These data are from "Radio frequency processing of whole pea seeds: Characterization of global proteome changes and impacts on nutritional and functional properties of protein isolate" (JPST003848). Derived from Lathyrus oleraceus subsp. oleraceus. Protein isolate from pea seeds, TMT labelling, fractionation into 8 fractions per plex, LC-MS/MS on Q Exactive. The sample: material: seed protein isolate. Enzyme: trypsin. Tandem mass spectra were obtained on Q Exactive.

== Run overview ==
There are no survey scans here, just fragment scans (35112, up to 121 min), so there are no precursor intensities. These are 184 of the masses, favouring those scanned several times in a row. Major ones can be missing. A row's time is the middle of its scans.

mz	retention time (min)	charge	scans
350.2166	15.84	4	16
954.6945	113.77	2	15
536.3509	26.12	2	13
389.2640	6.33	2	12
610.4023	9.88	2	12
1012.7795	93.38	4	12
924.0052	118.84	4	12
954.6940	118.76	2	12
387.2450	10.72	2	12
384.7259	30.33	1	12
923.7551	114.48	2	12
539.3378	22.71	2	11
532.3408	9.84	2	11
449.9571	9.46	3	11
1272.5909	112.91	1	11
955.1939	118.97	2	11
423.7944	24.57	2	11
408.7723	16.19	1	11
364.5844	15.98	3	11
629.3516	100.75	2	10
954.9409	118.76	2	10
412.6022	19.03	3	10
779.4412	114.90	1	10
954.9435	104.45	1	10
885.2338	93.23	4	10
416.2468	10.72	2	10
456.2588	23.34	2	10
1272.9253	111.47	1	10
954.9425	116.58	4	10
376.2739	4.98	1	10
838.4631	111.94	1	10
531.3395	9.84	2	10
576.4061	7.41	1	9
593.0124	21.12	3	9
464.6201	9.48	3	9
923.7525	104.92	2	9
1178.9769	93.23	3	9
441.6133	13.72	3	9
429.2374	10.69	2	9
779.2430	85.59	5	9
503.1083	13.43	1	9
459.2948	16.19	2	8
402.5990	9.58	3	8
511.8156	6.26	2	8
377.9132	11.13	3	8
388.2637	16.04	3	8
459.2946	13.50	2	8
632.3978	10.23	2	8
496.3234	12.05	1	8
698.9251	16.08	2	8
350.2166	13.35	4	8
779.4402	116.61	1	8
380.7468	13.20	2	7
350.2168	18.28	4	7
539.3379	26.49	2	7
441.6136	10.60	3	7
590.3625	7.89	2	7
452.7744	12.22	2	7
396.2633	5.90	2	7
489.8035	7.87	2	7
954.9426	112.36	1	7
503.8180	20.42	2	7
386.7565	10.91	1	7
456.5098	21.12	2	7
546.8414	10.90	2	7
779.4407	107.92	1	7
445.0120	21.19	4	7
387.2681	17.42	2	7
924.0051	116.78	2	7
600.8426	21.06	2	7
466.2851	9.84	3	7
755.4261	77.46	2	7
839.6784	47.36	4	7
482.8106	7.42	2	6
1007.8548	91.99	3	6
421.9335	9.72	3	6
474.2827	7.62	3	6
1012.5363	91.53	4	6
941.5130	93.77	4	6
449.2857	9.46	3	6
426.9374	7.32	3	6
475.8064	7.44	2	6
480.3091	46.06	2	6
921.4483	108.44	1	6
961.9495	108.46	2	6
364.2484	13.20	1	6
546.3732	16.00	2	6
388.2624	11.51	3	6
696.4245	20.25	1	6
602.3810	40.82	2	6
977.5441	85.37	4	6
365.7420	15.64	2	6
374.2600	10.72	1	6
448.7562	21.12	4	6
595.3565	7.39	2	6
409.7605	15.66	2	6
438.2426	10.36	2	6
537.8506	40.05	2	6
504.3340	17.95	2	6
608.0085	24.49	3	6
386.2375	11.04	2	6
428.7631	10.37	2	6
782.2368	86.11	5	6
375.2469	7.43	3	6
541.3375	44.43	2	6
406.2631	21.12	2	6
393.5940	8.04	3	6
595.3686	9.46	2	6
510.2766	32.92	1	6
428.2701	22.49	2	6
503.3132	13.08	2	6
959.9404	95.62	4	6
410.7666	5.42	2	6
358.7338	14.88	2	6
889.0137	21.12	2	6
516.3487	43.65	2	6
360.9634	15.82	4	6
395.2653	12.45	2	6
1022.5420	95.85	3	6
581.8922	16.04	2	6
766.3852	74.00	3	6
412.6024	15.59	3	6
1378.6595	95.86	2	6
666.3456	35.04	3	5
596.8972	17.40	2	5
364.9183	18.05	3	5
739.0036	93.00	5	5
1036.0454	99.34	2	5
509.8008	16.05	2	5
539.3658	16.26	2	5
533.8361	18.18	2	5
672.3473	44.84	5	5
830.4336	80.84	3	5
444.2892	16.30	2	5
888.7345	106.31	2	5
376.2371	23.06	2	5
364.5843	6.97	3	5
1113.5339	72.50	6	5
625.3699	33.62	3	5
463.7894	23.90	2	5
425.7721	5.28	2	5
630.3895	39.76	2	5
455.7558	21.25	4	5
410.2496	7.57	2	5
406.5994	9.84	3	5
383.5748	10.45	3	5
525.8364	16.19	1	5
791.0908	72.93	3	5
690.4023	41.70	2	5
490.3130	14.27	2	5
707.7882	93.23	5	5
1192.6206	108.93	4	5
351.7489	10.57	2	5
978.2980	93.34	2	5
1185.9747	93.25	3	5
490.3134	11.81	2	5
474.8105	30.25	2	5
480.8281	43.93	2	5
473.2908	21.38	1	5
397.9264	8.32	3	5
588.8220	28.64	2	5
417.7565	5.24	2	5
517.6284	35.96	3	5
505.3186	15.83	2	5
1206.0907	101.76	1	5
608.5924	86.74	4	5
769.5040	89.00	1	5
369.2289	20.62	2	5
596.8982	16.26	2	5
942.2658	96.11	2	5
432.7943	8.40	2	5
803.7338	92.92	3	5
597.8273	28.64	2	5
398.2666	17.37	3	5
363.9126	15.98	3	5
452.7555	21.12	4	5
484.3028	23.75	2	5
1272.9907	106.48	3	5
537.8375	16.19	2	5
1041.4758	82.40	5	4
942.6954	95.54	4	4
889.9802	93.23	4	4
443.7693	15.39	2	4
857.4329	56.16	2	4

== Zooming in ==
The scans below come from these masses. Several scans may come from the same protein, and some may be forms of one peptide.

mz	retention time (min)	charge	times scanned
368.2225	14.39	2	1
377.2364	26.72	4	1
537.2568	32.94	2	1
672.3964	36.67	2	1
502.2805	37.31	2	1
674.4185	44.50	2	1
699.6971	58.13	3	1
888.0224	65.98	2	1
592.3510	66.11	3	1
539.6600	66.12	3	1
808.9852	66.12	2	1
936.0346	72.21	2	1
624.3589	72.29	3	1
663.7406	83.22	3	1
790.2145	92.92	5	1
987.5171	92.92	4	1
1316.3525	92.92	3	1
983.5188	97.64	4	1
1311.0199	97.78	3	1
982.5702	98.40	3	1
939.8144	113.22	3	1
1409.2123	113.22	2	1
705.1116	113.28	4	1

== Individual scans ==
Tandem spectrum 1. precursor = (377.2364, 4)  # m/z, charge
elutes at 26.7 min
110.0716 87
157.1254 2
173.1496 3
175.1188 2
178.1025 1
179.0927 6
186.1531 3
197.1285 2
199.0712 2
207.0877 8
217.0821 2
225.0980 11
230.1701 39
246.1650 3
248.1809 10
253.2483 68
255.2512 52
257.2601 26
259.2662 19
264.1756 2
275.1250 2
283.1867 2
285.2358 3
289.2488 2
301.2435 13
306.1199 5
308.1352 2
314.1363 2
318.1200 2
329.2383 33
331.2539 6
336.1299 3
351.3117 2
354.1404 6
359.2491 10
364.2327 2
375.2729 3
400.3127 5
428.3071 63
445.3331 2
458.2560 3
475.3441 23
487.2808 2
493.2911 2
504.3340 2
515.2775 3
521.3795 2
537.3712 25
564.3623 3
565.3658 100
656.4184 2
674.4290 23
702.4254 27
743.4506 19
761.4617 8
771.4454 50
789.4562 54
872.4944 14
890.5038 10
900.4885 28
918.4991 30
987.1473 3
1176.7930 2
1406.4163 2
Candidate sequences: {"[TMT6plex]-VVHHSEIVK[TMT6plex]": "99%"}
Annotated peaks: H immonium = 110.0716 | SE-H2O internal = 199.0712 | HS-H2O internal = 207.0877 | SE internal = 217.0821 | HS internal = 225.0980 | cleaved tag = 230.1701 | HH internal = 275.1250 | b3++ = 283.1867 | a1 = 301.2435 | b1 = 329.2383 | HSE-H2O internal = 336.1299 | HSE internal = 354.1404 | y1-NH3 = 359.2491 | a2 = 400.3127 | b2 = 428.3071 | y2 = 475.3441 | a3 = 537.3712 | b3 = 565.3658 | a4 = 674.4290 | b4 = 702.4254 | a5 = 761.4617 | b5-H2O = 771.4454 | b5 = 789.4562 | a6 = 890.5038 | b6-H2O = 900.4885 | b6 = 918.4991

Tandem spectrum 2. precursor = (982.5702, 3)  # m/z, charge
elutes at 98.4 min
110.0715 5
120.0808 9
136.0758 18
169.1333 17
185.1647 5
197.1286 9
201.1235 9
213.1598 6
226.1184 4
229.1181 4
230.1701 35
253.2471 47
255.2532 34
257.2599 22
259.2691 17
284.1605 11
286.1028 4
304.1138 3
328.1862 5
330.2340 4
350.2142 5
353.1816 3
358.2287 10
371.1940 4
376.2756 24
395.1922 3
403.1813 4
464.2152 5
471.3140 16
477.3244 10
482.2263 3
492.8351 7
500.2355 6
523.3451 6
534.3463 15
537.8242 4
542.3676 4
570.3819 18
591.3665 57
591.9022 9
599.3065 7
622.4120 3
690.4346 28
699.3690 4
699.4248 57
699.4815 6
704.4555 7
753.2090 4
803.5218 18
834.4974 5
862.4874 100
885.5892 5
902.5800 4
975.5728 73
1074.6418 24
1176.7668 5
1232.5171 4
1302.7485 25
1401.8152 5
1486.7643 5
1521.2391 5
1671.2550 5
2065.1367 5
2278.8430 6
Candidate sequences: {"[TMT6plex]-QLVEYIVLDIEPVSSEVIVGGTK[TMT6plex]": "99%"}
Annotated peaks: Y immonium = 136.0758 | PV-CO internal = 169.1333 | LV-CO internal = 185.1647 | PV internal = 197.1286 | VE-CO internal = 201.1235 | LV internal = 213.1598 | VE internal = 229.1181 | cleaved tag = 230.1701 | PVS internal = 284.1605 | SSE-H2O internal = 286.1028 | SSE internal = 304.1138 | VLD internal = 328.1862 | a1 = 330.2340 | b1 = 358.2287 | PVSS internal = 371.1940 | y1 = 376.2756 | VSSE internal = 403.1813 | b2 = 471.3140 | y2 = 477.3244 | PVSSE internal = 500.2355 | y3 = 534.3463 | b3 = 570.3819 | y4 = 591.3665 | PVSSEV internal = 599.3065 | y5 = 690.4346 | b4 = 699.4248 | y6 = 803.5218 | a5 = 834.4974 | b5 = 862.4874 | y7 = 902.5800 | b6 = 975.5728 | b7 = 1074.6418 | b9 = 1302.7485 | y12 = 1401.8152

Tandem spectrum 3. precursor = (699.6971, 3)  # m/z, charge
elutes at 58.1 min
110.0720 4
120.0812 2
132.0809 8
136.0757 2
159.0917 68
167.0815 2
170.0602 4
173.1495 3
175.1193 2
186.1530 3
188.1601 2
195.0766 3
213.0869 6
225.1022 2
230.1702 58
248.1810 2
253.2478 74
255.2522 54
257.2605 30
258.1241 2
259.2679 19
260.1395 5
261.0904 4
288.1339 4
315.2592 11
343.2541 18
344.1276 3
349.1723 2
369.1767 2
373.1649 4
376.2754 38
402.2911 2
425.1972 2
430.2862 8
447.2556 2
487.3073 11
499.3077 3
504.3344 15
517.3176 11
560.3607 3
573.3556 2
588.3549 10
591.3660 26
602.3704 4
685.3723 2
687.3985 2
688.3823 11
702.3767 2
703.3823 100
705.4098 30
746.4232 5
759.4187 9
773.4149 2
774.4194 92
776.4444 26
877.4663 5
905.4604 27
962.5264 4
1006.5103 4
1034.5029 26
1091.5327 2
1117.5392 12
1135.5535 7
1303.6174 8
Candidate sequences: {"[TMT6plex]-ISSADAMETWANSQK[TMT6plex]": "99%"}
Annotated peaks: W immonium = 159.0917 | cleaved tag = 230.1702 | WA internal = 258.1241 | TW-CO internal = 260.1395 | ME internal = 261.0904 | TW internal = 288.1339 | a1 = 315.2592 | b1 = 343.2541 | y1 = 376.2754 | a2 = 402.2911 | b2 = 430.2862 | y2-NH3 = 487.3073 | b3-H2O = 499.3077 | y2 = 504.3344 | b3 = 517.3176 | a4 = 560.3607 | y3-H2O = 573.3556 | b4 = 588.3549 | y3 = 591.3660 | b5-H2O = 685.3723 | y4-H2O = 687.3985 | y4-NH3 = 688.3823 | b5 = 703.3823 | y4 = 705.4098 | a6 = 746.4232 | y5-NH3 = 759.4187 | b6 = 774.4194 | y5 = 776.4444 | a7 = 877.4663 | b7 = 905.4604 | y6 = 962.5264 | a8 = 1006.5103 | b8 = 1034.5029 | b9-H2O = 1117.5392 | b9 = 1135.5535 | b10-H2O = 1303.6174

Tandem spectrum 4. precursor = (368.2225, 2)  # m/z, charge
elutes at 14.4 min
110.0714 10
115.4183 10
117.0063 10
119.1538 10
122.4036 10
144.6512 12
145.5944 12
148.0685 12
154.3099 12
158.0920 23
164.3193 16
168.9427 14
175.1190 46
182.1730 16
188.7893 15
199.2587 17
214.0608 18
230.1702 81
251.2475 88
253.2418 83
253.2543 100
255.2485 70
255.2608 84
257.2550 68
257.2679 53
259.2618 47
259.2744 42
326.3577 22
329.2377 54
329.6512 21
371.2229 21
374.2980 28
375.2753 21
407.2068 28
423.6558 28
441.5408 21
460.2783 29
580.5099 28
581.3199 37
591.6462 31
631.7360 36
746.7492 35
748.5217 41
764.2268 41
Candidate sequences: none found

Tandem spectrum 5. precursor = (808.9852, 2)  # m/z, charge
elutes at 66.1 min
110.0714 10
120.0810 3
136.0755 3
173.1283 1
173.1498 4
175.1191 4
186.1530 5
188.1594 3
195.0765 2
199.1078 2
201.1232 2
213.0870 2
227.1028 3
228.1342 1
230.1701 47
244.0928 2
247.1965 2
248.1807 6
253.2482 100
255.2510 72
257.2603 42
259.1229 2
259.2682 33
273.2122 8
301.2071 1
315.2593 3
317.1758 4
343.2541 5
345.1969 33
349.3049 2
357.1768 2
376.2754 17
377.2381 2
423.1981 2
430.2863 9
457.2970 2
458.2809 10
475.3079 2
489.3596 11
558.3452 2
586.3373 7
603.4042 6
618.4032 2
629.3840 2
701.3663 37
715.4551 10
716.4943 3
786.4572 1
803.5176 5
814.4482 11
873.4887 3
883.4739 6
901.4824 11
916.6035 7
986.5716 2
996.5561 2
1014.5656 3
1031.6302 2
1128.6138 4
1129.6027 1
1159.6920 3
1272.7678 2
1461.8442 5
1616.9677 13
Candidate sequences: {"[TMT6plex]-DIQDLSLNLK[TMT6plex]": "99%"}
Annotated peaks: cleaved tag = 230.1701 | b1 = 345.1969 | IQD internal = 357.1768 | y1 = 376.2754 | a2 = 430.2863 | b2 = 458.2809 | y2 = 489.3596 | a3 = 558.3452 | b3 = 586.3373 | y3 = 603.4042 | b4 = 701.3663 | a5 = 786.4572 | y5 = 803.5176 | b5 = 814.4482 | a6 = 873.4887 | b6-H2O = 883.4739 | b6 = 901.4824 | y6 = 916.6035 | a7 = 986.5716 | b7-H2O = 996.5561 | b7 = 1014.5656 | y7 = 1031.6302 | b8 = 1128.6138 | y8 = 1159.6920 | y9 = 1272.7678 | precursor = 1616.9677

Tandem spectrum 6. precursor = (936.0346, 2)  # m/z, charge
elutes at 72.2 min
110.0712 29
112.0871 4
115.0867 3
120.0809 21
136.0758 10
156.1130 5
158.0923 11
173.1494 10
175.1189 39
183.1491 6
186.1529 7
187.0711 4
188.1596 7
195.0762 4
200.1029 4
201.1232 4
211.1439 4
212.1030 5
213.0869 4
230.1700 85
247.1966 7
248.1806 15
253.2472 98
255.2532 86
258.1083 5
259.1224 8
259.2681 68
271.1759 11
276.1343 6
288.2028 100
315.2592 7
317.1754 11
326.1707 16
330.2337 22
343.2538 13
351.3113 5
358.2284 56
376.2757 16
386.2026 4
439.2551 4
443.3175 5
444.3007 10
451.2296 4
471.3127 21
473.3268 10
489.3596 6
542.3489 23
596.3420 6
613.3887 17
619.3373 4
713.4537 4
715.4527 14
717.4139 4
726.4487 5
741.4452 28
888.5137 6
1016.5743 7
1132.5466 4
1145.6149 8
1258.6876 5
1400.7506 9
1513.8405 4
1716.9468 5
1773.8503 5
Candidate sequences: {"[TMT6plex]-QIAAQFQEIPLDLR": "99%"}
Annotated peaks: R-NH3 immonium = 112.0871 | F immonium = 120.0809 | y1-NH3 = 158.0923 | y1 = 175.1189 | cleaved tag = 230.1700 | y2-NH3 = 271.1759 | y2 = 288.2028 | PLD internal = 326.1707 | a1 = 330.2337 | b1 = 358.2284 | y3-NH3 = 386.2026 | IPLD internal = 439.2551 | a2 = 443.3175 | b2 = 471.3127 | b3 = 542.3489 | y5-NH3 = 596.3420 | b4 = 613.3887 | a5 = 713.4537 | y6 = 726.4487 | b5 = 741.4452 | b6 = 888.5137 | b7 = 1016.5743 | b8 = 1145.6149 | b9 = 1258.6876 | y12 = 1400.7506 | y13 = 1513.8405

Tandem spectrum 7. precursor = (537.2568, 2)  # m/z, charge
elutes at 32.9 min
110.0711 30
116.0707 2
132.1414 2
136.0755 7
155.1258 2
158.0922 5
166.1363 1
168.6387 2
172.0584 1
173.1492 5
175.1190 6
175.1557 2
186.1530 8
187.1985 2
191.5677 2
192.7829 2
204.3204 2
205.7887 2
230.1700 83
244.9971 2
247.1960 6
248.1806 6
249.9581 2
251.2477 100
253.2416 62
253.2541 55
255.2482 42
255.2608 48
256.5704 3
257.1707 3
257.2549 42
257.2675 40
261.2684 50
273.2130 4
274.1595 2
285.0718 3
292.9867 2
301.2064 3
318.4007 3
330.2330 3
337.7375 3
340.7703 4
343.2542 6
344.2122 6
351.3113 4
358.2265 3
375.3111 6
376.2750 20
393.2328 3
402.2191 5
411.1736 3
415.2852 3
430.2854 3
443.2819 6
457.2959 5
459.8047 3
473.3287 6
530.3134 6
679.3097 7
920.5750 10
Candidate sequences: {"[+229.1629]-NVSC[+45.9877]YGR": "65%"}
Annotated peaks: Y immonium = 136.0755 | y1-NH3 = 158.0922 | y1 = 175.1190 | cleaved tag = 230.1700 | b1 = 344.2122 | a2 = 415.2852 | b2 = 443.2819 | b3 = 530.3134 | b4 = 679.3097

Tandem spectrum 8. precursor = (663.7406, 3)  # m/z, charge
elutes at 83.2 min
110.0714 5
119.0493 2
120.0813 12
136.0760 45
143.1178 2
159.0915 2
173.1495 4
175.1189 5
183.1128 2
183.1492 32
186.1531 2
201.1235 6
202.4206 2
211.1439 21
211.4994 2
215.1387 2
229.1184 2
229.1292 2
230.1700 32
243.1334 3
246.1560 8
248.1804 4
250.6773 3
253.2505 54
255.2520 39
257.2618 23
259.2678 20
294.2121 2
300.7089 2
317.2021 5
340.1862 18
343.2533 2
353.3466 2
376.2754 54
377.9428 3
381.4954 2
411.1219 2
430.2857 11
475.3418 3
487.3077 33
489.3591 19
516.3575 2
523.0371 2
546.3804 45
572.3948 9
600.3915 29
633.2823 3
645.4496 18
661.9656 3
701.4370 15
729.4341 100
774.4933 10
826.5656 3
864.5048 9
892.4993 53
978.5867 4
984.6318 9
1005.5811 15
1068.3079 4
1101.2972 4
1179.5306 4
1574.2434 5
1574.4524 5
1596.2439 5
Candidate sequences: {"[TMT6plex]-SLGIEYIPLEVGIK[TMT6plex]": "99%"}
Annotated peaks: Y immonium = 136.0760 | IP-CO internal = 183.1492 | EV-CO internal = 201.1235 | IP internal = 211.1439 | IE-CO internal = 215.1387 | EV internal = 229.1184 | cleaved tag = 230.1700 | IE internal = 243.1334 | b1 = 317.2021 | PLE internal = 340.1862 | y1 = 376.2754 | b2 = 430.2857 | b3 = 487.3077 | y2 = 489.3591 | y3 = 546.3804 | a4 = 572.3948 | b4 = 600.3915 | y4 = 645.4496 | a5 = 701.4370 | b5 = 729.4341 | y5 = 774.4933 | a6 = 864.5048 | b6 = 892.4993 | y7 = 984.6318 | b7 = 1005.5811

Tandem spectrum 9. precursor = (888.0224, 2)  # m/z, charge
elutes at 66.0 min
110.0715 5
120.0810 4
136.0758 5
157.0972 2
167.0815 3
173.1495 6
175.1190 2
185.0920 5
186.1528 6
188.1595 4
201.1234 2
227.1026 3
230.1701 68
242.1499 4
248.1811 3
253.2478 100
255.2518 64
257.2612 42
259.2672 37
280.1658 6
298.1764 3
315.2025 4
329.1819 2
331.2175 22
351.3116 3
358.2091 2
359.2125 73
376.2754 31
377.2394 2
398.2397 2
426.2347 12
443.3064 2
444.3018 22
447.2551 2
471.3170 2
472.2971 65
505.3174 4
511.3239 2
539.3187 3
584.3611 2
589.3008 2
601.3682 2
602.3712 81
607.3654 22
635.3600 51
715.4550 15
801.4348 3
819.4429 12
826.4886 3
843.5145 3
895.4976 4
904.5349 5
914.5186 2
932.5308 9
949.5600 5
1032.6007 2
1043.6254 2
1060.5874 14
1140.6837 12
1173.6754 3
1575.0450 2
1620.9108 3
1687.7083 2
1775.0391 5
Candidate sequences: {"[TMT6plex]-ELYPSLQLPEK[TMT6plex]": "99%"}
Annotated peaks: Y immonium = 136.0758 | PS-CO internal = 157.0972 | PS-H2O internal = 167.0815 | PS internal = 185.0920 | SL internal = 201.1234 | PE internal = 227.1026 | cleaved tag = 230.1701 | LQ internal = 242.1499 | PSL-H2O internal = 280.1658 | PSL internal = 298.1764 | SLQ internal = 329.1819 | a1 = 331.2175 | b1 = 359.2125 | y1 = 376.2754 | PSLQ internal = 426.2347 | a2 = 444.3018 | b2 = 472.2971 | y2 = 505.3174 | PSLQL internal = 539.3187 | y3-H2O = 584.3611 | y3 = 602.3712 | a3 = 607.3654 | b3 = 635.3600 | y4 = 715.4550 | b5-H2O = 801.4348 | b5 = 819.4429 | y5-NH3 = 826.4886 | y5 = 843.5145 | a6 = 904.5349 | b6-H2O = 914.5186 | b6 = 932.5308 | y7 = 1043.6254 | b7 = 1060.5874 | y8 = 1140.6837 | b8 = 1173.6754 | precursor = 1775.0391

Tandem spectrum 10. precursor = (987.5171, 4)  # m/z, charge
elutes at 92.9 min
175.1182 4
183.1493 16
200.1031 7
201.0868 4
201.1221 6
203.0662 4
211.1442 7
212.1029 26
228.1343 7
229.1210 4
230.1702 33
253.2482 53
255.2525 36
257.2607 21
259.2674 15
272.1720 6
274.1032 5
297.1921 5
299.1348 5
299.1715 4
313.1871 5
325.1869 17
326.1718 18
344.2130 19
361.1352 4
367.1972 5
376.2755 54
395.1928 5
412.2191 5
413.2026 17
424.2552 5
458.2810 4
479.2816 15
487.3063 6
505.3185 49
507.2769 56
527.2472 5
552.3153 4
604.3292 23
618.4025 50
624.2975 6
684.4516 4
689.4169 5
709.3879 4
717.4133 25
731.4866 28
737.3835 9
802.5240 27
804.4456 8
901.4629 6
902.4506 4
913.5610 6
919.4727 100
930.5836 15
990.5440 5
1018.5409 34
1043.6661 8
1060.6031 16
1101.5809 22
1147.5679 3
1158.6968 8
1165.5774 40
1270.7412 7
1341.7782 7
Candidate sequences: {"[TMT6plex]-NYPLSDVM[Oxidation]PLDSPNIVQAAEGSSSADIQALLEK[TMT6plex]": "99%"}
Annotated peaks: PL-CO internal = 183.1493 | QA internal = 200.1031 | AE internal = 201.0868 | LS internal = 201.1221 | SD internal = 203.0662 | PL internal = 211.1442 | PN internal = 212.1029 | NI internal = 228.1343 | cleaved tag = 230.1702 | EGS internal = 274.1032 | SPN internal = 299.1348 | VQA internal = 299.1715 | IQA internal = 313.1871 | PNI internal = 325.1869 | PLD internal = 326.1718 | b1 = 344.2130 | EGSS internal = 361.1352 | y1 = 376.2755 | SPNI internal = 412.2191 | PLSD internal = 413.2026 | PNIV internal = 424.2552 | a2 = 479.2816 | y2-H2O = 487.3063 | y2 = 505.3185 | b2 = 507.2769 | PNIVQ internal = 552.3153 | b3 = 604.3292 | y3 = 618.4025 | PLDSPN internal = 624.2975 | a4 = 689.4169 | b4 = 717.4133 | y4 = 731.4866 | y5 = 802.5240 | b5 = 804.4456 | b6-H2O = 901.4629 | b6-NH3 = 902.4506 | y6-NH3 = 913.5610 | b6 = 919.4727 | y6 = 930.5836 | a7 = 990.5440 | b7 = 1018.5409 | y7 = 1043.6661 | b8-CH4SO = 1101.5809 | b8-H2O = 1147.5679 | y8 = 1158.6968 | b8 = 1165.5774

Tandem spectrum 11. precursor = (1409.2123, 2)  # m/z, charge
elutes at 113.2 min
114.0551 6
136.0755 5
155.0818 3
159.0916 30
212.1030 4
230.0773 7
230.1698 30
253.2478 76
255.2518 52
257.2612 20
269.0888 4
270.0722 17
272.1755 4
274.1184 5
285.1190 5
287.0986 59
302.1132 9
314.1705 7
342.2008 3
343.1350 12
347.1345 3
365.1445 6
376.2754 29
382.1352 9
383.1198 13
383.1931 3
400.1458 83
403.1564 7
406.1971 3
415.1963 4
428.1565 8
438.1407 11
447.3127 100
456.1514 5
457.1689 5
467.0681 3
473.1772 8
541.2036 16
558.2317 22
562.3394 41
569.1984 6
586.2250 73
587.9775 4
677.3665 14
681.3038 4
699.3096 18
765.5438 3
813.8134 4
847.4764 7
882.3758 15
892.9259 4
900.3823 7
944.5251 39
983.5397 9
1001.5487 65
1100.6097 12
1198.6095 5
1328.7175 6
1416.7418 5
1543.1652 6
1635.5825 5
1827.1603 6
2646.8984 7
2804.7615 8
Candidate sequences: {"[Acetyl]-AGNDWLNSYLEAILDVGPGLDDAK[TMT6plex]": "99%"}
Annotated peaks: b1 = 114.0551 | Y immonium = 136.0755 | GP internal = 155.0818 | W immonium = 159.0916 | GPG internal = 212.1030 | ND internal = 230.0773 | cleaved tag = 230.1698 | DW-CO internal = 274.1184 | b3 = 285.1190 | GND internal = 287.0986 | DW internal = 302.1132 | LEA internal = 314.1705 | ILD internal = 342.2008 | NSY-H2O internal = 347.1345 | NSY internal = 365.1445 | y1 = 376.2754 | b4-H2O = 382.1352 | b4-NH3 = 383.1198 | PGLD internal = 383.1931 | b4 = 400.1458 | YLE internal = 406.1971 | DWL internal = 415.1963 | y2 = 447.3127 | GNDW internal = 473.1772 | a5 = 558.2317 | y3 = 562.3394 | b5-NH3 = 569.1984 | b5 = 586.2250 | y4 = 677.3665 | b6-H2O = 681.3038 | b6 = 699.3096 | y6 = 847.4764 | b8-H2O = 882.3758 | b8 = 900.3823 | y7 = 944.5251 | y8-H2O = 983.5397 | y8 = 1001.5487 | y9 = 1100.6097 | y10-NH3 = 1198.6095 | y11 = 1328.7175

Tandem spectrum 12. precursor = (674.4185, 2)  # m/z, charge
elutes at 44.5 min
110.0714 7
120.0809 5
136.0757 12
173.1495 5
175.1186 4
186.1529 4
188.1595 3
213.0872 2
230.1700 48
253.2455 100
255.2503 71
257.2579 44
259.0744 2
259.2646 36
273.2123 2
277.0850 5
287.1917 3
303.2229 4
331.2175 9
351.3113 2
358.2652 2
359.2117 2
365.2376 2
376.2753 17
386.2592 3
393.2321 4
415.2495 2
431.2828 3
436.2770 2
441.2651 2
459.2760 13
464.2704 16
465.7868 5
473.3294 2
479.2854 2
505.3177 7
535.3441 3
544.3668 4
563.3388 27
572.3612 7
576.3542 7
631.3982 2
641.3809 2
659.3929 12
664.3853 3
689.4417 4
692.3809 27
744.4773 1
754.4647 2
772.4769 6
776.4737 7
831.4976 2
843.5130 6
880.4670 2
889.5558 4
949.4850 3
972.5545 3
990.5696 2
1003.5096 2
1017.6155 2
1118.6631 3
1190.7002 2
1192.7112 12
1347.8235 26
Candidate sequences: {"[TMT6plex]-TQLSLAEK[TMT6plex]": "99%"}
Annotated peaks: cleaved tag = 230.1700 | a1 = 303.2229 | b1 = 331.2175 | y1-H2O = 358.2652 | y1 = 376.2753 | a2 = 431.2828 | y6-H2O++ = 436.2770 | b2-H2O = 441.2651 | b2 = 459.2760 | y2 = 505.3177 | a3 = 544.3668 | b3 = 572.3612 | y3 = 576.3542 | a4 = 631.3982 | b4-H2O = 641.3809 | b4 = 659.3929 | y4 = 689.4417 | a5 = 744.4773 | b5-H2O = 754.4647 | b5 = 772.4769 | y5 = 776.4737 | b6 = 843.5130 | y6 = 889.5558 | b7 = 972.5545 | y7 = 1017.6155 | precursor = 1347.8235

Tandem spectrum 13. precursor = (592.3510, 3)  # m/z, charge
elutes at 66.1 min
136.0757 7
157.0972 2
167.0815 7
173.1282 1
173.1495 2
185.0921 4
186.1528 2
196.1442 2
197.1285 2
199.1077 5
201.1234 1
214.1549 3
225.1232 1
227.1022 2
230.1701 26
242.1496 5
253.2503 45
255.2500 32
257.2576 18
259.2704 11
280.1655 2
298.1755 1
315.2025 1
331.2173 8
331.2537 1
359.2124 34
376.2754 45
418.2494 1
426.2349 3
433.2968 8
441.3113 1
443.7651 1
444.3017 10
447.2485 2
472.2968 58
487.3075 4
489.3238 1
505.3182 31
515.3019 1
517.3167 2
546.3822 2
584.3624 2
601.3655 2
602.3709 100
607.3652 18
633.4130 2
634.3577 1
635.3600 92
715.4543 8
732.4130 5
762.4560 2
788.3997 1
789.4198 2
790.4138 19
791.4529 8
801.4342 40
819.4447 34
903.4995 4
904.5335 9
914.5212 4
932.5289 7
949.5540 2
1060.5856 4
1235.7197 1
The same neutral mass as scan 9, at another charge and at about the same time. Recurring here: scan 9's b3, b5, b6, b7, y1, y2, y3 and y4.
Candidate sequences: {"[TMT6plex]-ELYPSLQLPEK[TMT6plex]": "99%"}
Annotated peaks: Y immonium = 136.0757 | PS-CO internal = 157.0972 | PS-H2O internal = 167.0815 | SL-CO internal = 173.1282 | PS internal = 185.0921 | PE-CO internal = 199.1077 | SL internal = 201.1234 | LQ-CO internal = 214.1549 | PE internal = 227.1022 | cleaved tag = 230.1701 | LQ internal = 242.1496 | PSL-H2O internal = 280.1655 | PSL internal = 298.1755 | a1 = 331.2173 | b1 = 359.2124 | y1 = 376.2754 | PSLQ internal = 426.2349 | a2 = 444.3017 | b2 = 472.2968 | y2-H2O = 487.3075 | y2 = 505.3182 | y3-H2O = 584.3624 | y3 = 602.3709 | a3 = 607.3652 | b3 = 635.3600 | y4 = 715.4543 | b4 = 732.4130 | a5 = 791.4529 | b5-H2O = 801.4342 | b5 = 819.4447 | a6 = 904.5335 | b6-H2O = 914.5212 | b6 = 932.5289 | b7 = 1060.5856

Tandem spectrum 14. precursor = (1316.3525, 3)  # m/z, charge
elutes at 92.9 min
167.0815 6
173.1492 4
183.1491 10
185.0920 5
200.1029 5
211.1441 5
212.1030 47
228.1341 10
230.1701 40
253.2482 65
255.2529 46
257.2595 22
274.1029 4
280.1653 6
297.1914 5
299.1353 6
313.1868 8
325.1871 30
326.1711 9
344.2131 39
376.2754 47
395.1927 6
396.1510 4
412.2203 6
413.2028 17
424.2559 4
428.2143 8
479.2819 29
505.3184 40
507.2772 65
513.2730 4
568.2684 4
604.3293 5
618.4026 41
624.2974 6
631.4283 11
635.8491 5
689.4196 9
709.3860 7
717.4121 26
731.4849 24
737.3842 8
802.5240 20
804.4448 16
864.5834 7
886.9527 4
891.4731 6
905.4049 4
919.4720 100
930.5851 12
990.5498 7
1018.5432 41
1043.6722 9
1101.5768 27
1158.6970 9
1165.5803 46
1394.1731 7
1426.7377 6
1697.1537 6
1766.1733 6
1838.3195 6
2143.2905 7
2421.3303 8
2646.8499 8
The same neutral mass as scan 10, at another charge and at about the same time. Recurring here: that scan's y1, y2, y3, y4, y5, y6, y7 and y8.
Candidate sequences: {"[TMT6plex]-NYPLSDVM[Oxidation]PLDSPNIVQAAEGSSSADIQALLEK[TMT6plex]": "99%"}
Annotated peaks: SP-H2O internal = 167.0815 | PL-CO internal = 183.1491 | SP internal = 185.0920 | QA internal = 200.1029 | PL internal = 211.1441 | PN internal = 212.1030 | NI internal = 228.1341 | cleaved tag = 230.1701 | EGS internal = 274.1029 | SPN internal = 299.1353 | IQA internal = 313.1868 | PNI internal = 325.1871 | PLD internal = 326.1711 | b1 = 344.2131 | y1 = 376.2754 | SPNI internal = 412.2203 | PLSD internal = 413.2028 | PNIV internal = 424.2559 | ADIQ internal = 428.2143 | a2 = 479.2819 | y2 = 505.3184 | b2 = 507.2772 | b3 = 604.3293 | y3 = 618.4026 | PLDSPN internal = 624.2974 | a4 = 689.4196 | b4 = 717.4121 | y4 = 731.4849 | y5 = 802.5240 | b5 = 804.4448 | a6 = 891.4731 | b6 = 919.4720 | y6 = 930.5851 | a7 = 990.5498 | b7 = 1018.5432 | y7 = 1043.6722 | b8-CH4SO = 1101.5768 | y8 = 1158.6970 | b8 = 1165.5803 | b11-CH4SO = 1426.7377

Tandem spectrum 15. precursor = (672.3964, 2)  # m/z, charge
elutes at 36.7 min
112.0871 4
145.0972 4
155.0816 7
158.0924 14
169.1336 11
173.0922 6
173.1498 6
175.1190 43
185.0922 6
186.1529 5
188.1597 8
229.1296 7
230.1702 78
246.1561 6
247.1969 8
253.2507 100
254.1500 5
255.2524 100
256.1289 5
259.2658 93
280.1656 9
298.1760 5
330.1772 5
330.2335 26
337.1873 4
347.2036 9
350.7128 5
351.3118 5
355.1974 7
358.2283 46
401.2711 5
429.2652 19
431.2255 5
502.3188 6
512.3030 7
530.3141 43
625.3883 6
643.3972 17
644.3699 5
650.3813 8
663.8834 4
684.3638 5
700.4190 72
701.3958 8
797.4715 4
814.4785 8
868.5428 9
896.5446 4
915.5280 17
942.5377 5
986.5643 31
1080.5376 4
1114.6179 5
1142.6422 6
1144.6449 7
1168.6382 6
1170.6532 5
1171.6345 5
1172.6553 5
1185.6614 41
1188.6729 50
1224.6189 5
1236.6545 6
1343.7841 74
Candidate sequences: {"[TMT6plex]-QATLGPVTTAR": "99%"}
Annotated peaks: R-NH3 immonium = 112.0871 | y1-NH3 = 158.0924 | y1 = 175.1190 | y2-NH3 = 229.1296 | cleaved tag = 230.1702 | y2 = 246.1561 | GPV internal = 254.1500 | PVT-H2O internal = 280.1656 | PVT internal = 298.1760 | y3-NH3 = 330.1772 | a1 = 330.2335 | y3 = 347.2036 | GPVT internal = 355.1974 | b1 = 358.2283 | a2 = 401.2711 | b2 = 429.2652 | y4-NH3 = 431.2255 | a3 = 502.3188 | b3-H2O = 512.3030 | b3 = 530.3141 | b4-H2O = 625.3883 | b4 = 643.3972 | y6 = 644.3699 | precursor-NH3++ = 663.8834 | y7-NH3 = 684.3638 | b5 = 700.4190 | y7 = 701.3958 | b6 = 797.4715 | y8 = 814.4785 | a7 = 868.5428 | b7 = 896.5446 | y9 = 915.5280 | y10 = 986.5643 | precursor = 1343.7841

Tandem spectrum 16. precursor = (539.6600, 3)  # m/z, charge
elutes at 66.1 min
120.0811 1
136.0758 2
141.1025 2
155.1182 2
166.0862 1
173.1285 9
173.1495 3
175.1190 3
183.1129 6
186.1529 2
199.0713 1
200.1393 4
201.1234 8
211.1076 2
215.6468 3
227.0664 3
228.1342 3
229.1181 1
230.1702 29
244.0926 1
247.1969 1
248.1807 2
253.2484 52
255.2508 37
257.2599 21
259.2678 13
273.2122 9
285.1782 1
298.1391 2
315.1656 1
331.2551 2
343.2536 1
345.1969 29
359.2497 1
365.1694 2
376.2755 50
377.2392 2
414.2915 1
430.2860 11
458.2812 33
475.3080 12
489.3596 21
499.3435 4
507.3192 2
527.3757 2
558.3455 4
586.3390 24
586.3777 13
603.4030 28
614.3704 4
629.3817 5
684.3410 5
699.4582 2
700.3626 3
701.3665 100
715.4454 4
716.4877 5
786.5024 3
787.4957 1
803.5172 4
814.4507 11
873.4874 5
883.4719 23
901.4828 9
The same neutral mass as scan 5, in a different charge state and at about the same time. Recurring here: scan 5's b3, b4, b5, b6, y1, y2, y3 and y5.
Candidate sequences: {"[TMT6plex]-DIQDLSLNLK[TMT6plex]": "99%"}
Annotated peaks: LS-CO internal = 173.1285 | LS-H2O internal = 183.1129 | LN-CO internal = 200.1393 | LS internal = 201.1234 | LN internal = 228.1342 | DL internal = 229.1181 | cleaved tag = 230.1702 | QD internal = 244.0926 | SLN internal = 315.1656 | b1 = 345.1969 | y1-NH3 = 359.2497 | y1 = 376.2755 | a2 = 430.2860 | b2 = 458.2812 | y2 = 489.3596 | a3 = 558.3455 | b3 = 586.3390 | y3-NH3 = 586.3777 | y3 = 603.4030 | b4-NH3 = 684.3410 | y4-NH3 = 699.4582 | b4 = 701.3665 | y4 = 716.4877 | y5 = 803.5172 | b5 = 814.4507 | a6 = 873.4874 | b6-H2O = 883.4719 | b6 = 901.4828

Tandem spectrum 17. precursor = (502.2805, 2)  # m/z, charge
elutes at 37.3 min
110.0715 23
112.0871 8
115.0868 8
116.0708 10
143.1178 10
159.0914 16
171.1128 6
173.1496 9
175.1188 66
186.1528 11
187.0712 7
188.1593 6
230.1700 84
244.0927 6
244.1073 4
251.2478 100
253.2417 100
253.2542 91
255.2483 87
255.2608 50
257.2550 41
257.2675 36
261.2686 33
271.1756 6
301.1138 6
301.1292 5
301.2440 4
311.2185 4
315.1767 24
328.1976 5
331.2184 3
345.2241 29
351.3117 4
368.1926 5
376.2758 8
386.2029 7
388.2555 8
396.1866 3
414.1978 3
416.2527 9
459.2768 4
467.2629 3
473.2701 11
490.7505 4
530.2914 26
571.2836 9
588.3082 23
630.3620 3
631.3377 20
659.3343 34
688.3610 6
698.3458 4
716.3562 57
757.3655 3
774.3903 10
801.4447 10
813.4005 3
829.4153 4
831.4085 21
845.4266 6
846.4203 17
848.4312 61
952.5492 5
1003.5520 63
Candidate sequences: {"[TMT6plex]-WGGEGLR": "99%"}
Annotated peaks: R-NH3 immonium = 112.0871 | W immonium = 159.0914 | y1 = 175.1188 | cleaved tag = 230.1700 | GGE internal = 244.0927 | y2-NH3 = 271.1756 | GGEG internal = 301.1138 | y3-NH3 = 328.1976 | y3 = 345.2241 | a1 = 388.2555 | b1 = 416.2527 | b2 = 473.2701 | b3 = 530.2914 | y6-NH3 = 571.2836 | y6 = 588.3082 | a4 = 631.3377 | b4 = 659.3343 | a5 = 688.3610 | b5-H2O = 698.3458 | b5 = 716.3562 | precursor = 1003.5520

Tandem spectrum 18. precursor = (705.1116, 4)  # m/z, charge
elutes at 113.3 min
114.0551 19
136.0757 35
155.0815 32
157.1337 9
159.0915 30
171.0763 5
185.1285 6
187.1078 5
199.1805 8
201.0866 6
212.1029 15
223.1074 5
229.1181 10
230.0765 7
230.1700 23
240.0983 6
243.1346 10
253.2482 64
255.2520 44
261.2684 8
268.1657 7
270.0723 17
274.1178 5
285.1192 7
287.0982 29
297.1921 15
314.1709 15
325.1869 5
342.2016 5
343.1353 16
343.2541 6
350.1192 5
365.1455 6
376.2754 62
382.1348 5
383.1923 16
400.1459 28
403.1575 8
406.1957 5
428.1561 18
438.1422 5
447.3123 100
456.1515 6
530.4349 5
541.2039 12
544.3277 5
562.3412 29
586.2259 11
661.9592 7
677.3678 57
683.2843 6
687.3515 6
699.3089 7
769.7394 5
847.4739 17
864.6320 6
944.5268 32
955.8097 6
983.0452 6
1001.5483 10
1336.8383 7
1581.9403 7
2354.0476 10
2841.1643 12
The same neutral mass as scan 11, at another charge and at about the same time. Shared peaks include that scan's b6, y1, y2, y3, y4, y6, y7 and y8.
Candidate sequences: {"[Acetyl]-AGNDWLNSYLEAILDVGPGLDDAK[TMT6plex]": "99%"}
Annotated peaks: b1 = 114.0551 | Y immonium = 136.0757 | GP internal = 155.0815 | AI-CO internal = 157.1337 | W immonium = 159.0915 | b2 = 171.0763 | AI internal = 185.1285 | EA internal = 201.0866 | GPG internal = 212.1029 | LD internal = 229.1181 | ND internal = 230.0765 | cleaved tag = 230.1700 | LE internal = 243.1346 | PGL internal = 268.1657 | b3 = 285.1192 | GND internal = 287.0982 | LEA internal = 314.1709 | GPGL internal = 325.1869 | ILD internal = 342.2016 | NSY internal = 365.1455 | y1 = 376.2754 | b4-H2O = 382.1348 | PGLD internal = 383.1923 | b4 = 400.1459 | YLE internal = 406.1957 | y2 = 447.3123 | y3-H2O = 544.3277 | y3 = 562.3412 | b5 = 586.2259 | y4 = 677.3678 | b6 = 699.3089 | y6 = 847.4739 | y7 = 944.5268 | y8 = 1001.5483

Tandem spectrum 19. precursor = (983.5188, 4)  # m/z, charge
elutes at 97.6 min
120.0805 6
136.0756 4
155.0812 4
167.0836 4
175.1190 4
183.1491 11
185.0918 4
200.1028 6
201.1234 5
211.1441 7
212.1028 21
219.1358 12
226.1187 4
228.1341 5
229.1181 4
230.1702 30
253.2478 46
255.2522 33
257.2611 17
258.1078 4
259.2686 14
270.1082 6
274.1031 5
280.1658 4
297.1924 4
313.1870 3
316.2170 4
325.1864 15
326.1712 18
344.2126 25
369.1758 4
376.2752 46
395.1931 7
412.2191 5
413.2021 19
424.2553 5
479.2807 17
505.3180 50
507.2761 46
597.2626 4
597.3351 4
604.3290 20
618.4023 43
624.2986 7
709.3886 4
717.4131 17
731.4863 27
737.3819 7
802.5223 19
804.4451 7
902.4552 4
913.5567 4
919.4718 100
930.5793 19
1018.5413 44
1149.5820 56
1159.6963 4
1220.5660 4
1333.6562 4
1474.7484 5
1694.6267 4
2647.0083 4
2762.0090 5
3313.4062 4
Against scan 14, the neutral mass is about 15.99 Da lighter. Shared peaks include scan 14's b6, b7, y1, y2, y3, y4, y5 and y6. Shifted by that mass: scan 14's b8 to 1149.5820.
Candidate sequences: {"[TMT6plex]-NYPLSDVMPLDSPNIVQAAEGSSSADIQALLEK[TMT6plex]": "90%"}
Annotated peaks: Y immonium = 136.0756 | PL-CO internal = 183.1491 | SP internal = 185.0918 | QA internal = 200.1028 | LS internal = 201.1234 | PL internal = 211.1441 | PN internal = 212.1028 | NI internal = 228.1341 | LD internal = 229.1181 | cleaved tag = 230.1702 | AEG internal = 258.1078 | EGS internal = 274.1031 | IQA internal = 313.1870 | a1 = 316.2170 | PNI internal = 325.1864 | PLD internal = 326.1712 | b1 = 344.2126 | y1 = 376.2752 | SPNI internal = 412.2191 | PLSD internal = 413.2021 | PNIV internal = 424.2553 | a2 = 479.2807 | y2 = 505.3180 | b2 = 507.2761 | b3 = 604.3290 | y3 = 618.4023 | PLDSPN internal = 624.2986 | b4 = 717.4131 | y4 = 731.4863 | y5 = 802.5223 | b5 = 804.4451 | y6-NH3 = 913.5567 | b6 = 919.4718 | y6 = 930.5793 | b7 = 1018.5413 | b8 = 1149.5820 | b11 = 1474.7484

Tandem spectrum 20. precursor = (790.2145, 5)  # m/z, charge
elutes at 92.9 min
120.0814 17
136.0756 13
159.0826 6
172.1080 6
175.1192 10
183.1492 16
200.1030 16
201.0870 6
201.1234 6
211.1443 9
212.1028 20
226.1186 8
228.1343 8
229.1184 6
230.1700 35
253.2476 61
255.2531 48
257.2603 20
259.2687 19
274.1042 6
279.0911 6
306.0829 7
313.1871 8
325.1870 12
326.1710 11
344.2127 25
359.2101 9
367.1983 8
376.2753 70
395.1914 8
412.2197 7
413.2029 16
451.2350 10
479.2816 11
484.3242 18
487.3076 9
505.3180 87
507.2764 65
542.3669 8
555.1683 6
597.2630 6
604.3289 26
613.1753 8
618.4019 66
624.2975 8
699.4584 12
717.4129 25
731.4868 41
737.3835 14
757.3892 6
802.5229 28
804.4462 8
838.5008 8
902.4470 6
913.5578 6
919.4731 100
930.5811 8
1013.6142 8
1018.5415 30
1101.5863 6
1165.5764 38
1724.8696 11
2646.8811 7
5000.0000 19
The same neutral mass as scan 14, at another charge and at about the same time. Recurring here: scan 14's b7, b8, y1, y2, y3, y4, y5 and y6.
Candidate sequences: {"[TMT6plex]-NYPLSDVM[Oxidation]PLDSPNIVQAAEGSSSADIQALLEK[TMT6plex]": "90%"}
Annotated peaks: Y immonium = 136.0756 | QA-CO internal = 172.1080 | PL-CO internal = 183.1492 | QA internal = 200.1030 | AE internal = 201.0870 | LS internal = 201.1234 | PL internal = 211.1443 | PN internal = 212.1028 | NI internal = 228.1343 | LD internal = 229.1184 | cleaved tag = 230.1700 | EGS internal = 274.1042 | IQA internal = 313.1871 | PNI internal = 325.1870 | PLD internal = 326.1710 | b1 = 344.2127 | y1 = 376.2753 | SPNI internal = 412.2197 | PLSD internal = 413.2029 | a2 = 479.2816 | y2-H2O = 487.3076 | y2 = 505.3180 | b2 = 507.2764 | b3 = 604.3289 | y3 = 618.4019 | PLDSPN internal = 624.2975 | b4 = 717.4129 | y4 = 731.4868 | y5 = 802.5229 | b5 = 804.4462 | b6-NH3 = 902.4470 | y6-NH3 = 913.5578 | b6 = 919.4731 | y6 = 930.5811 | b7 = 1018.5415 | b8 = 1165.5764 | b14-CH4SO = 1724.8696

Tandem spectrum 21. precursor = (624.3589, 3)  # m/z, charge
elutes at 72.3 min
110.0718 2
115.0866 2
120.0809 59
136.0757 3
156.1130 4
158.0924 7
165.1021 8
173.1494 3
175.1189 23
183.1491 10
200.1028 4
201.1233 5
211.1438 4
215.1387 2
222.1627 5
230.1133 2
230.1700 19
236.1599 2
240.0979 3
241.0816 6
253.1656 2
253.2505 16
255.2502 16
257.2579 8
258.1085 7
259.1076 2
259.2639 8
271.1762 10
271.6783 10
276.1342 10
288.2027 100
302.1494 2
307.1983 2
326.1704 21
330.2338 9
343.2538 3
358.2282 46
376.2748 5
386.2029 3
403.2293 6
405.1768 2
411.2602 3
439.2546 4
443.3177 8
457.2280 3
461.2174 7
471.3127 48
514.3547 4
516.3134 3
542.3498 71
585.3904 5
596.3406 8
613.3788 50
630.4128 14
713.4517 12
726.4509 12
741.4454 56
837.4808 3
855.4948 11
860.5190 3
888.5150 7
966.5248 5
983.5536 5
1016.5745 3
The same neutral mass as scan 6, at another charge and at about the same time. Shared peaks include scan 6's b2, b3, b5, b6, b7, y1, y2 and y6.
Candidate sequences: {"[TMT6plex]-QIAAQFQEIPLDLR": "99%"}
Annotated peaks: F immonium = 120.0809 | y1-NH3 = 158.0924 | y1 = 175.1189 | IP-CO internal = 183.1491 | AQ internal = 200.1028 | IP internal = 211.1438 | QE-CO internal = 230.1133 | cleaved tag = 230.1700 | QE-H2O internal = 240.0979 | QE internal = 258.1085 | y2-NH3 = 271.1762 | QF internal = 276.1342 | y2 = 288.2027 | PLD internal = 326.1704 | a1 = 330.2338 | b1 = 358.2282 | y3-NH3 = 386.2029 | y3 = 403.2293 | FQE internal = 405.1768 | IPLD internal = 439.2546 | a2 = 443.3177 | b2 = 471.3127 | a3 = 514.3547 | y4 = 516.3134 | b3 = 542.3498 | y5-NH3 = 596.3406 | a5 = 713.4517 | y6 = 726.4509 | b5 = 741.4454 | y7-H2O = 837.4808 | y7 = 855.4948 | a6 = 860.5190 | b6 = 888.5150 | y8-NH3 = 966.5248 | y8 = 983.5536 | b7 = 1016.5745

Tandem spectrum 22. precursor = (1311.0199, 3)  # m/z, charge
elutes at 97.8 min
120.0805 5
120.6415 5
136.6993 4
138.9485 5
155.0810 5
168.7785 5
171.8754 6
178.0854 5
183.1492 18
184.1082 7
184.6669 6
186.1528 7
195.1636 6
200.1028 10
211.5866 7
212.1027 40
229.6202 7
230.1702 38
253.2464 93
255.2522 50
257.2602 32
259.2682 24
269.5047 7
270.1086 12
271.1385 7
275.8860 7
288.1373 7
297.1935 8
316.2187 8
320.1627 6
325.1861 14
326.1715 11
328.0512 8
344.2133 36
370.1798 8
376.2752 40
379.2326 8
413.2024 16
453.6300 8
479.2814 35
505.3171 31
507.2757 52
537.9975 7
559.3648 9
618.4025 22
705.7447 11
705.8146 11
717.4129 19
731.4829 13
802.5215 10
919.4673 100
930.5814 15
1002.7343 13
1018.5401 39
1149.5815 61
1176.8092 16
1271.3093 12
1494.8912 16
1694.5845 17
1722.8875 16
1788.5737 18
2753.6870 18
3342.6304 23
Same neutral mass as scan 19, in a different charge state and at about the same time. Shared peaks include scan 19's b7, b8, y1, y2, y3, y4, y5 and y6.
Candidate sequences: {"[TMT6plex]-NYPLSDVMPLDSPNIVQAAEGSSSADIQALLEK[TMT6plex]": "90%"}
Annotated peaks: PN-CO internal = 184.1082 | QA internal = 200.1028 | PN internal = 212.1027 | cleaved tag = 230.1702 | QAA internal = 271.1385 | a1 = 316.2187 | PNI internal = 325.1861 | PLD internal = 326.1715 | b1 = 344.2133 | y1 = 376.2752 | PLSD internal = 413.2024 | a2 = 479.2814 | y2 = 505.3171 | b2 = 507.2757 | y3 = 618.4025 | b4 = 717.4129 | y4 = 731.4829 | y5 = 802.5215 | b6 = 919.4673 | y6 = 930.5814 | b7 = 1018.5401 | b8 = 1149.5815

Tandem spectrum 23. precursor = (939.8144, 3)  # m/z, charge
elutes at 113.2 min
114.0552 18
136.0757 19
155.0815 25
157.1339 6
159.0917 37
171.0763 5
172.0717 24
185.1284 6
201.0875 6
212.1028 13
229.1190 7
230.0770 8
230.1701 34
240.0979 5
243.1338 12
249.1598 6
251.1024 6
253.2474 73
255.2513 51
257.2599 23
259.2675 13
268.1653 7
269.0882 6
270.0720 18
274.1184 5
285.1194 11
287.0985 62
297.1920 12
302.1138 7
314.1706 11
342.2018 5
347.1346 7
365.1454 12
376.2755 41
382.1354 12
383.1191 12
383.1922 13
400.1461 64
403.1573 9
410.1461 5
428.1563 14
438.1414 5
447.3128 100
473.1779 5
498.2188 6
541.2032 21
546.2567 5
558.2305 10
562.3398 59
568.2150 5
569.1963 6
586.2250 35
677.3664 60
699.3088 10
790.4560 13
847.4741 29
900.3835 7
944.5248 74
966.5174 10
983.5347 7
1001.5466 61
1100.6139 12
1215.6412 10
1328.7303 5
Same neutral mass as scan 18, in a different charge state and at about the same time. Shared peaks include scan 18's b6, y1, y2, y3, y4, y6, y7 and y8.
Candidate sequences: {"[Acetyl]-AGNDWLNSYLEAILDVGPGLDDAK[TMT6plex]": "99%"}
Annotated peaks: b1 = 114.0552 | Y immonium = 136.0757 | GP internal = 155.0815 | AI-CO internal = 157.1339 | W immonium = 159.0917 | b2 = 171.0763 | GN internal = 172.0717 | AI internal = 185.1284 | EA internal = 201.0875 | GPG internal = 212.1028 | LD internal = 229.1190 | ND internal = 230.0770 | cleaved tag = 230.1701 | LE internal = 243.1338 | SY internal = 251.1024 | PGL internal = 268.1653 | DW-CO internal = 274.1184 | b3 = 285.1194 | GND internal = 287.0985 | DW internal = 302.1138 | LEA internal = 314.1706 | ILD internal = 342.2018 | NSY-H2O internal = 347.1346 | NSY internal = 365.1454 | y1 = 376.2755 | b4-H2O = 382.1354 | b4-NH3 = 383.1191 | PGLD internal = 383.1922 | b4 = 400.1461 | y2 = 447.3128 | GNDW internal = 473.1779 | PGLDD internal = 498.2188 | a5 = 558.2305 | y3 = 562.3398 | b5-H2O = 568.2150 | b5-NH3 = 569.1963 | b5 = 586.2250 | y4 = 677.3664 | b6 = 699.3088 | y5 = 790.4560 | y6 = 847.4741 | b8 = 900.3835 | y7 = 944.5248 | y8-H2O = 983.5347 | y8 = 1001.5466 | y9 = 1100.6139 | y10 = 1215.6412 | y11 = 1328.7303

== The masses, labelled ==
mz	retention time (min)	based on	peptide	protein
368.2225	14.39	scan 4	not assigned	-
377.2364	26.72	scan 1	[TMT6plex]-VVHHSEIVK[TMT6plex]	NAD-dependent epimerase/dehydratase domain-containing protein (A0A9D5B967)
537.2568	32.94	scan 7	[+229.1629]-NVSC[+45.9877]YGR (uncertain)	Sucrose-phosphate synthase (A0A9D4X7K4), if the peptide is right
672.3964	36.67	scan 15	[TMT6plex]-QATLGPVTTAR	ACB domain-containing protein (A0A9D4YET4)
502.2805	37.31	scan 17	[TMT6plex]-WGGEGLR	Sucrose-phosphate synthase (A0A9D4X7K4)
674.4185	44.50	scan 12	[TMT6plex]-TQLSLAEK[TMT6plex]	Eukaryotic translation initiation factor 3 subunit F (A0A9D4WTV4)
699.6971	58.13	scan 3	[TMT6plex]-ISSADAMETWANSQK[TMT6plex]	Sucrose-phosphate synthase (A0A9D4X7K4)
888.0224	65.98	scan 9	[TMT6plex]-ELYPSLQLPEK[TMT6plex]	NAD-dependent epimerase/dehydratase domain-containing protein (A0A9D5B967)
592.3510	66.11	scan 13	[TMT6plex]-ELYPSLQLPEK[TMT6plex]	NAD-dependent epimerase/dehydratase domain-containing protein (A0A9D5B967)
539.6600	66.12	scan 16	[TMT6plex]-DIQDLSLNLK[TMT6plex]	Sucrose-phosphate synthase (A0A9D4X7K4)
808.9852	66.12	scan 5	[TMT6plex]-DIQDLSLNLK[TMT6plex]	Sucrose-phosphate synthase (A0A9D4X7K4)
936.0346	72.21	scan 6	[TMT6plex]-QIAAQFQEIPLDLR	Eukaryotic translation initiation factor 3 subunit F (A0A9D4WTV4)
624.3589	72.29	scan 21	[TMT6plex]-QIAAQFQEIPLDLR	Eukaryotic translation initiation factor 3 subunit F (A0A9D4WTV4)
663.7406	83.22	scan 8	[TMT6plex]-SLGIEYIPLEVGIK[TMT6plex]	NAD-dependent epimerase/dehydratase domain-containing protein (A0A9D5B967)
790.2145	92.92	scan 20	[TMT6plex]-NYPLSDVM[Oxidation]PLDSPNIVQAAEGSSSADIQALLEK[TMT6plex]	Sucrose-phosphate synthase (A0A9D4X7K4)
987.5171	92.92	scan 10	[TMT6plex]-NYPLSDVM[Oxidation]PLDSPNIVQAAEGSSSADIQALLEK[TMT6plex]	Sucrose-phosphate synthase (A0A9D4X7K4)
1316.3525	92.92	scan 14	[TMT6plex]-NYPLSDVM[Oxidation]PLDSPNIVQAAEGSSSADIQALLEK[TMT6plex]	Sucrose-phosphate synthase (A0A9D4X7K4)
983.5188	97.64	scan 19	[TMT6plex]-NYPLSDVMPLDSPNIVQAAEGSSSADIQALLEK[TMT6plex]	Sucrose-phosphate synthase (A0A9D4X7K4)
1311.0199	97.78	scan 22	[TMT6plex]-NYPLSDVMPLDSPNIVQAAEGSSSADIQALLEK[TMT6plex]	Sucrose-phosphate synthase (A0A9D4X7K4)
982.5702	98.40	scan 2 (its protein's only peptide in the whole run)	[TMT6plex]-QLVEYIVLDIEPVSSEVIVGGTK[TMT6plex]	60S ribosomal export protein NMD3 (A0A9D5AGB4) (rests on one peptide)
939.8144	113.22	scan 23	[Acetyl]-AGNDWLNSYLEAILDVGPGLDDAK[TMT6plex]	Sucrose-phosphate synthase (A0A9D4X7K4)
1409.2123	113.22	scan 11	[Acetyl]-AGNDWLNSYLEAILDVGPGLDDAK[TMT6plex]	Sucrose-phosphate synthase (A0A9D4X7K4)
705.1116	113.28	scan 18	[Acetyl]-AGNDWLNSYLEAILDVGPGLDDAK[TMT6plex]	Sucrose-phosphate synthase (A0A9D4X7K4)

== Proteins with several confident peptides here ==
- Scans 1, 8, 9 and 13: 3 peptides of NAD-dependent epimerase/dehydratase domain-containing protein (KIW84_010005, A0A9D5B967). These scans cover residues 256-264, 268-278 and 298-311 of its 325 residues.
- Scans 3, 5, 10, 11, 14, 16, 17, 18, 19, 20, 22 and 23: 5 peptides of Sucrose-phosphate synthase (KIW84_041248, A0A9D4X7K4). These scans cover residues 2-25, 155-169, 703-712, 881-887 and 1027-1059 of its 1065 residues. Scan 7 may belong here too.
- Scans 6, 12 and 21: 2 peptides of Eukaryotic translation initiation factor 3 subunit F (KIW84_053718, A0A9D4WTV4). These scans cover residues 159-172 and 273-280 of its 288 residues.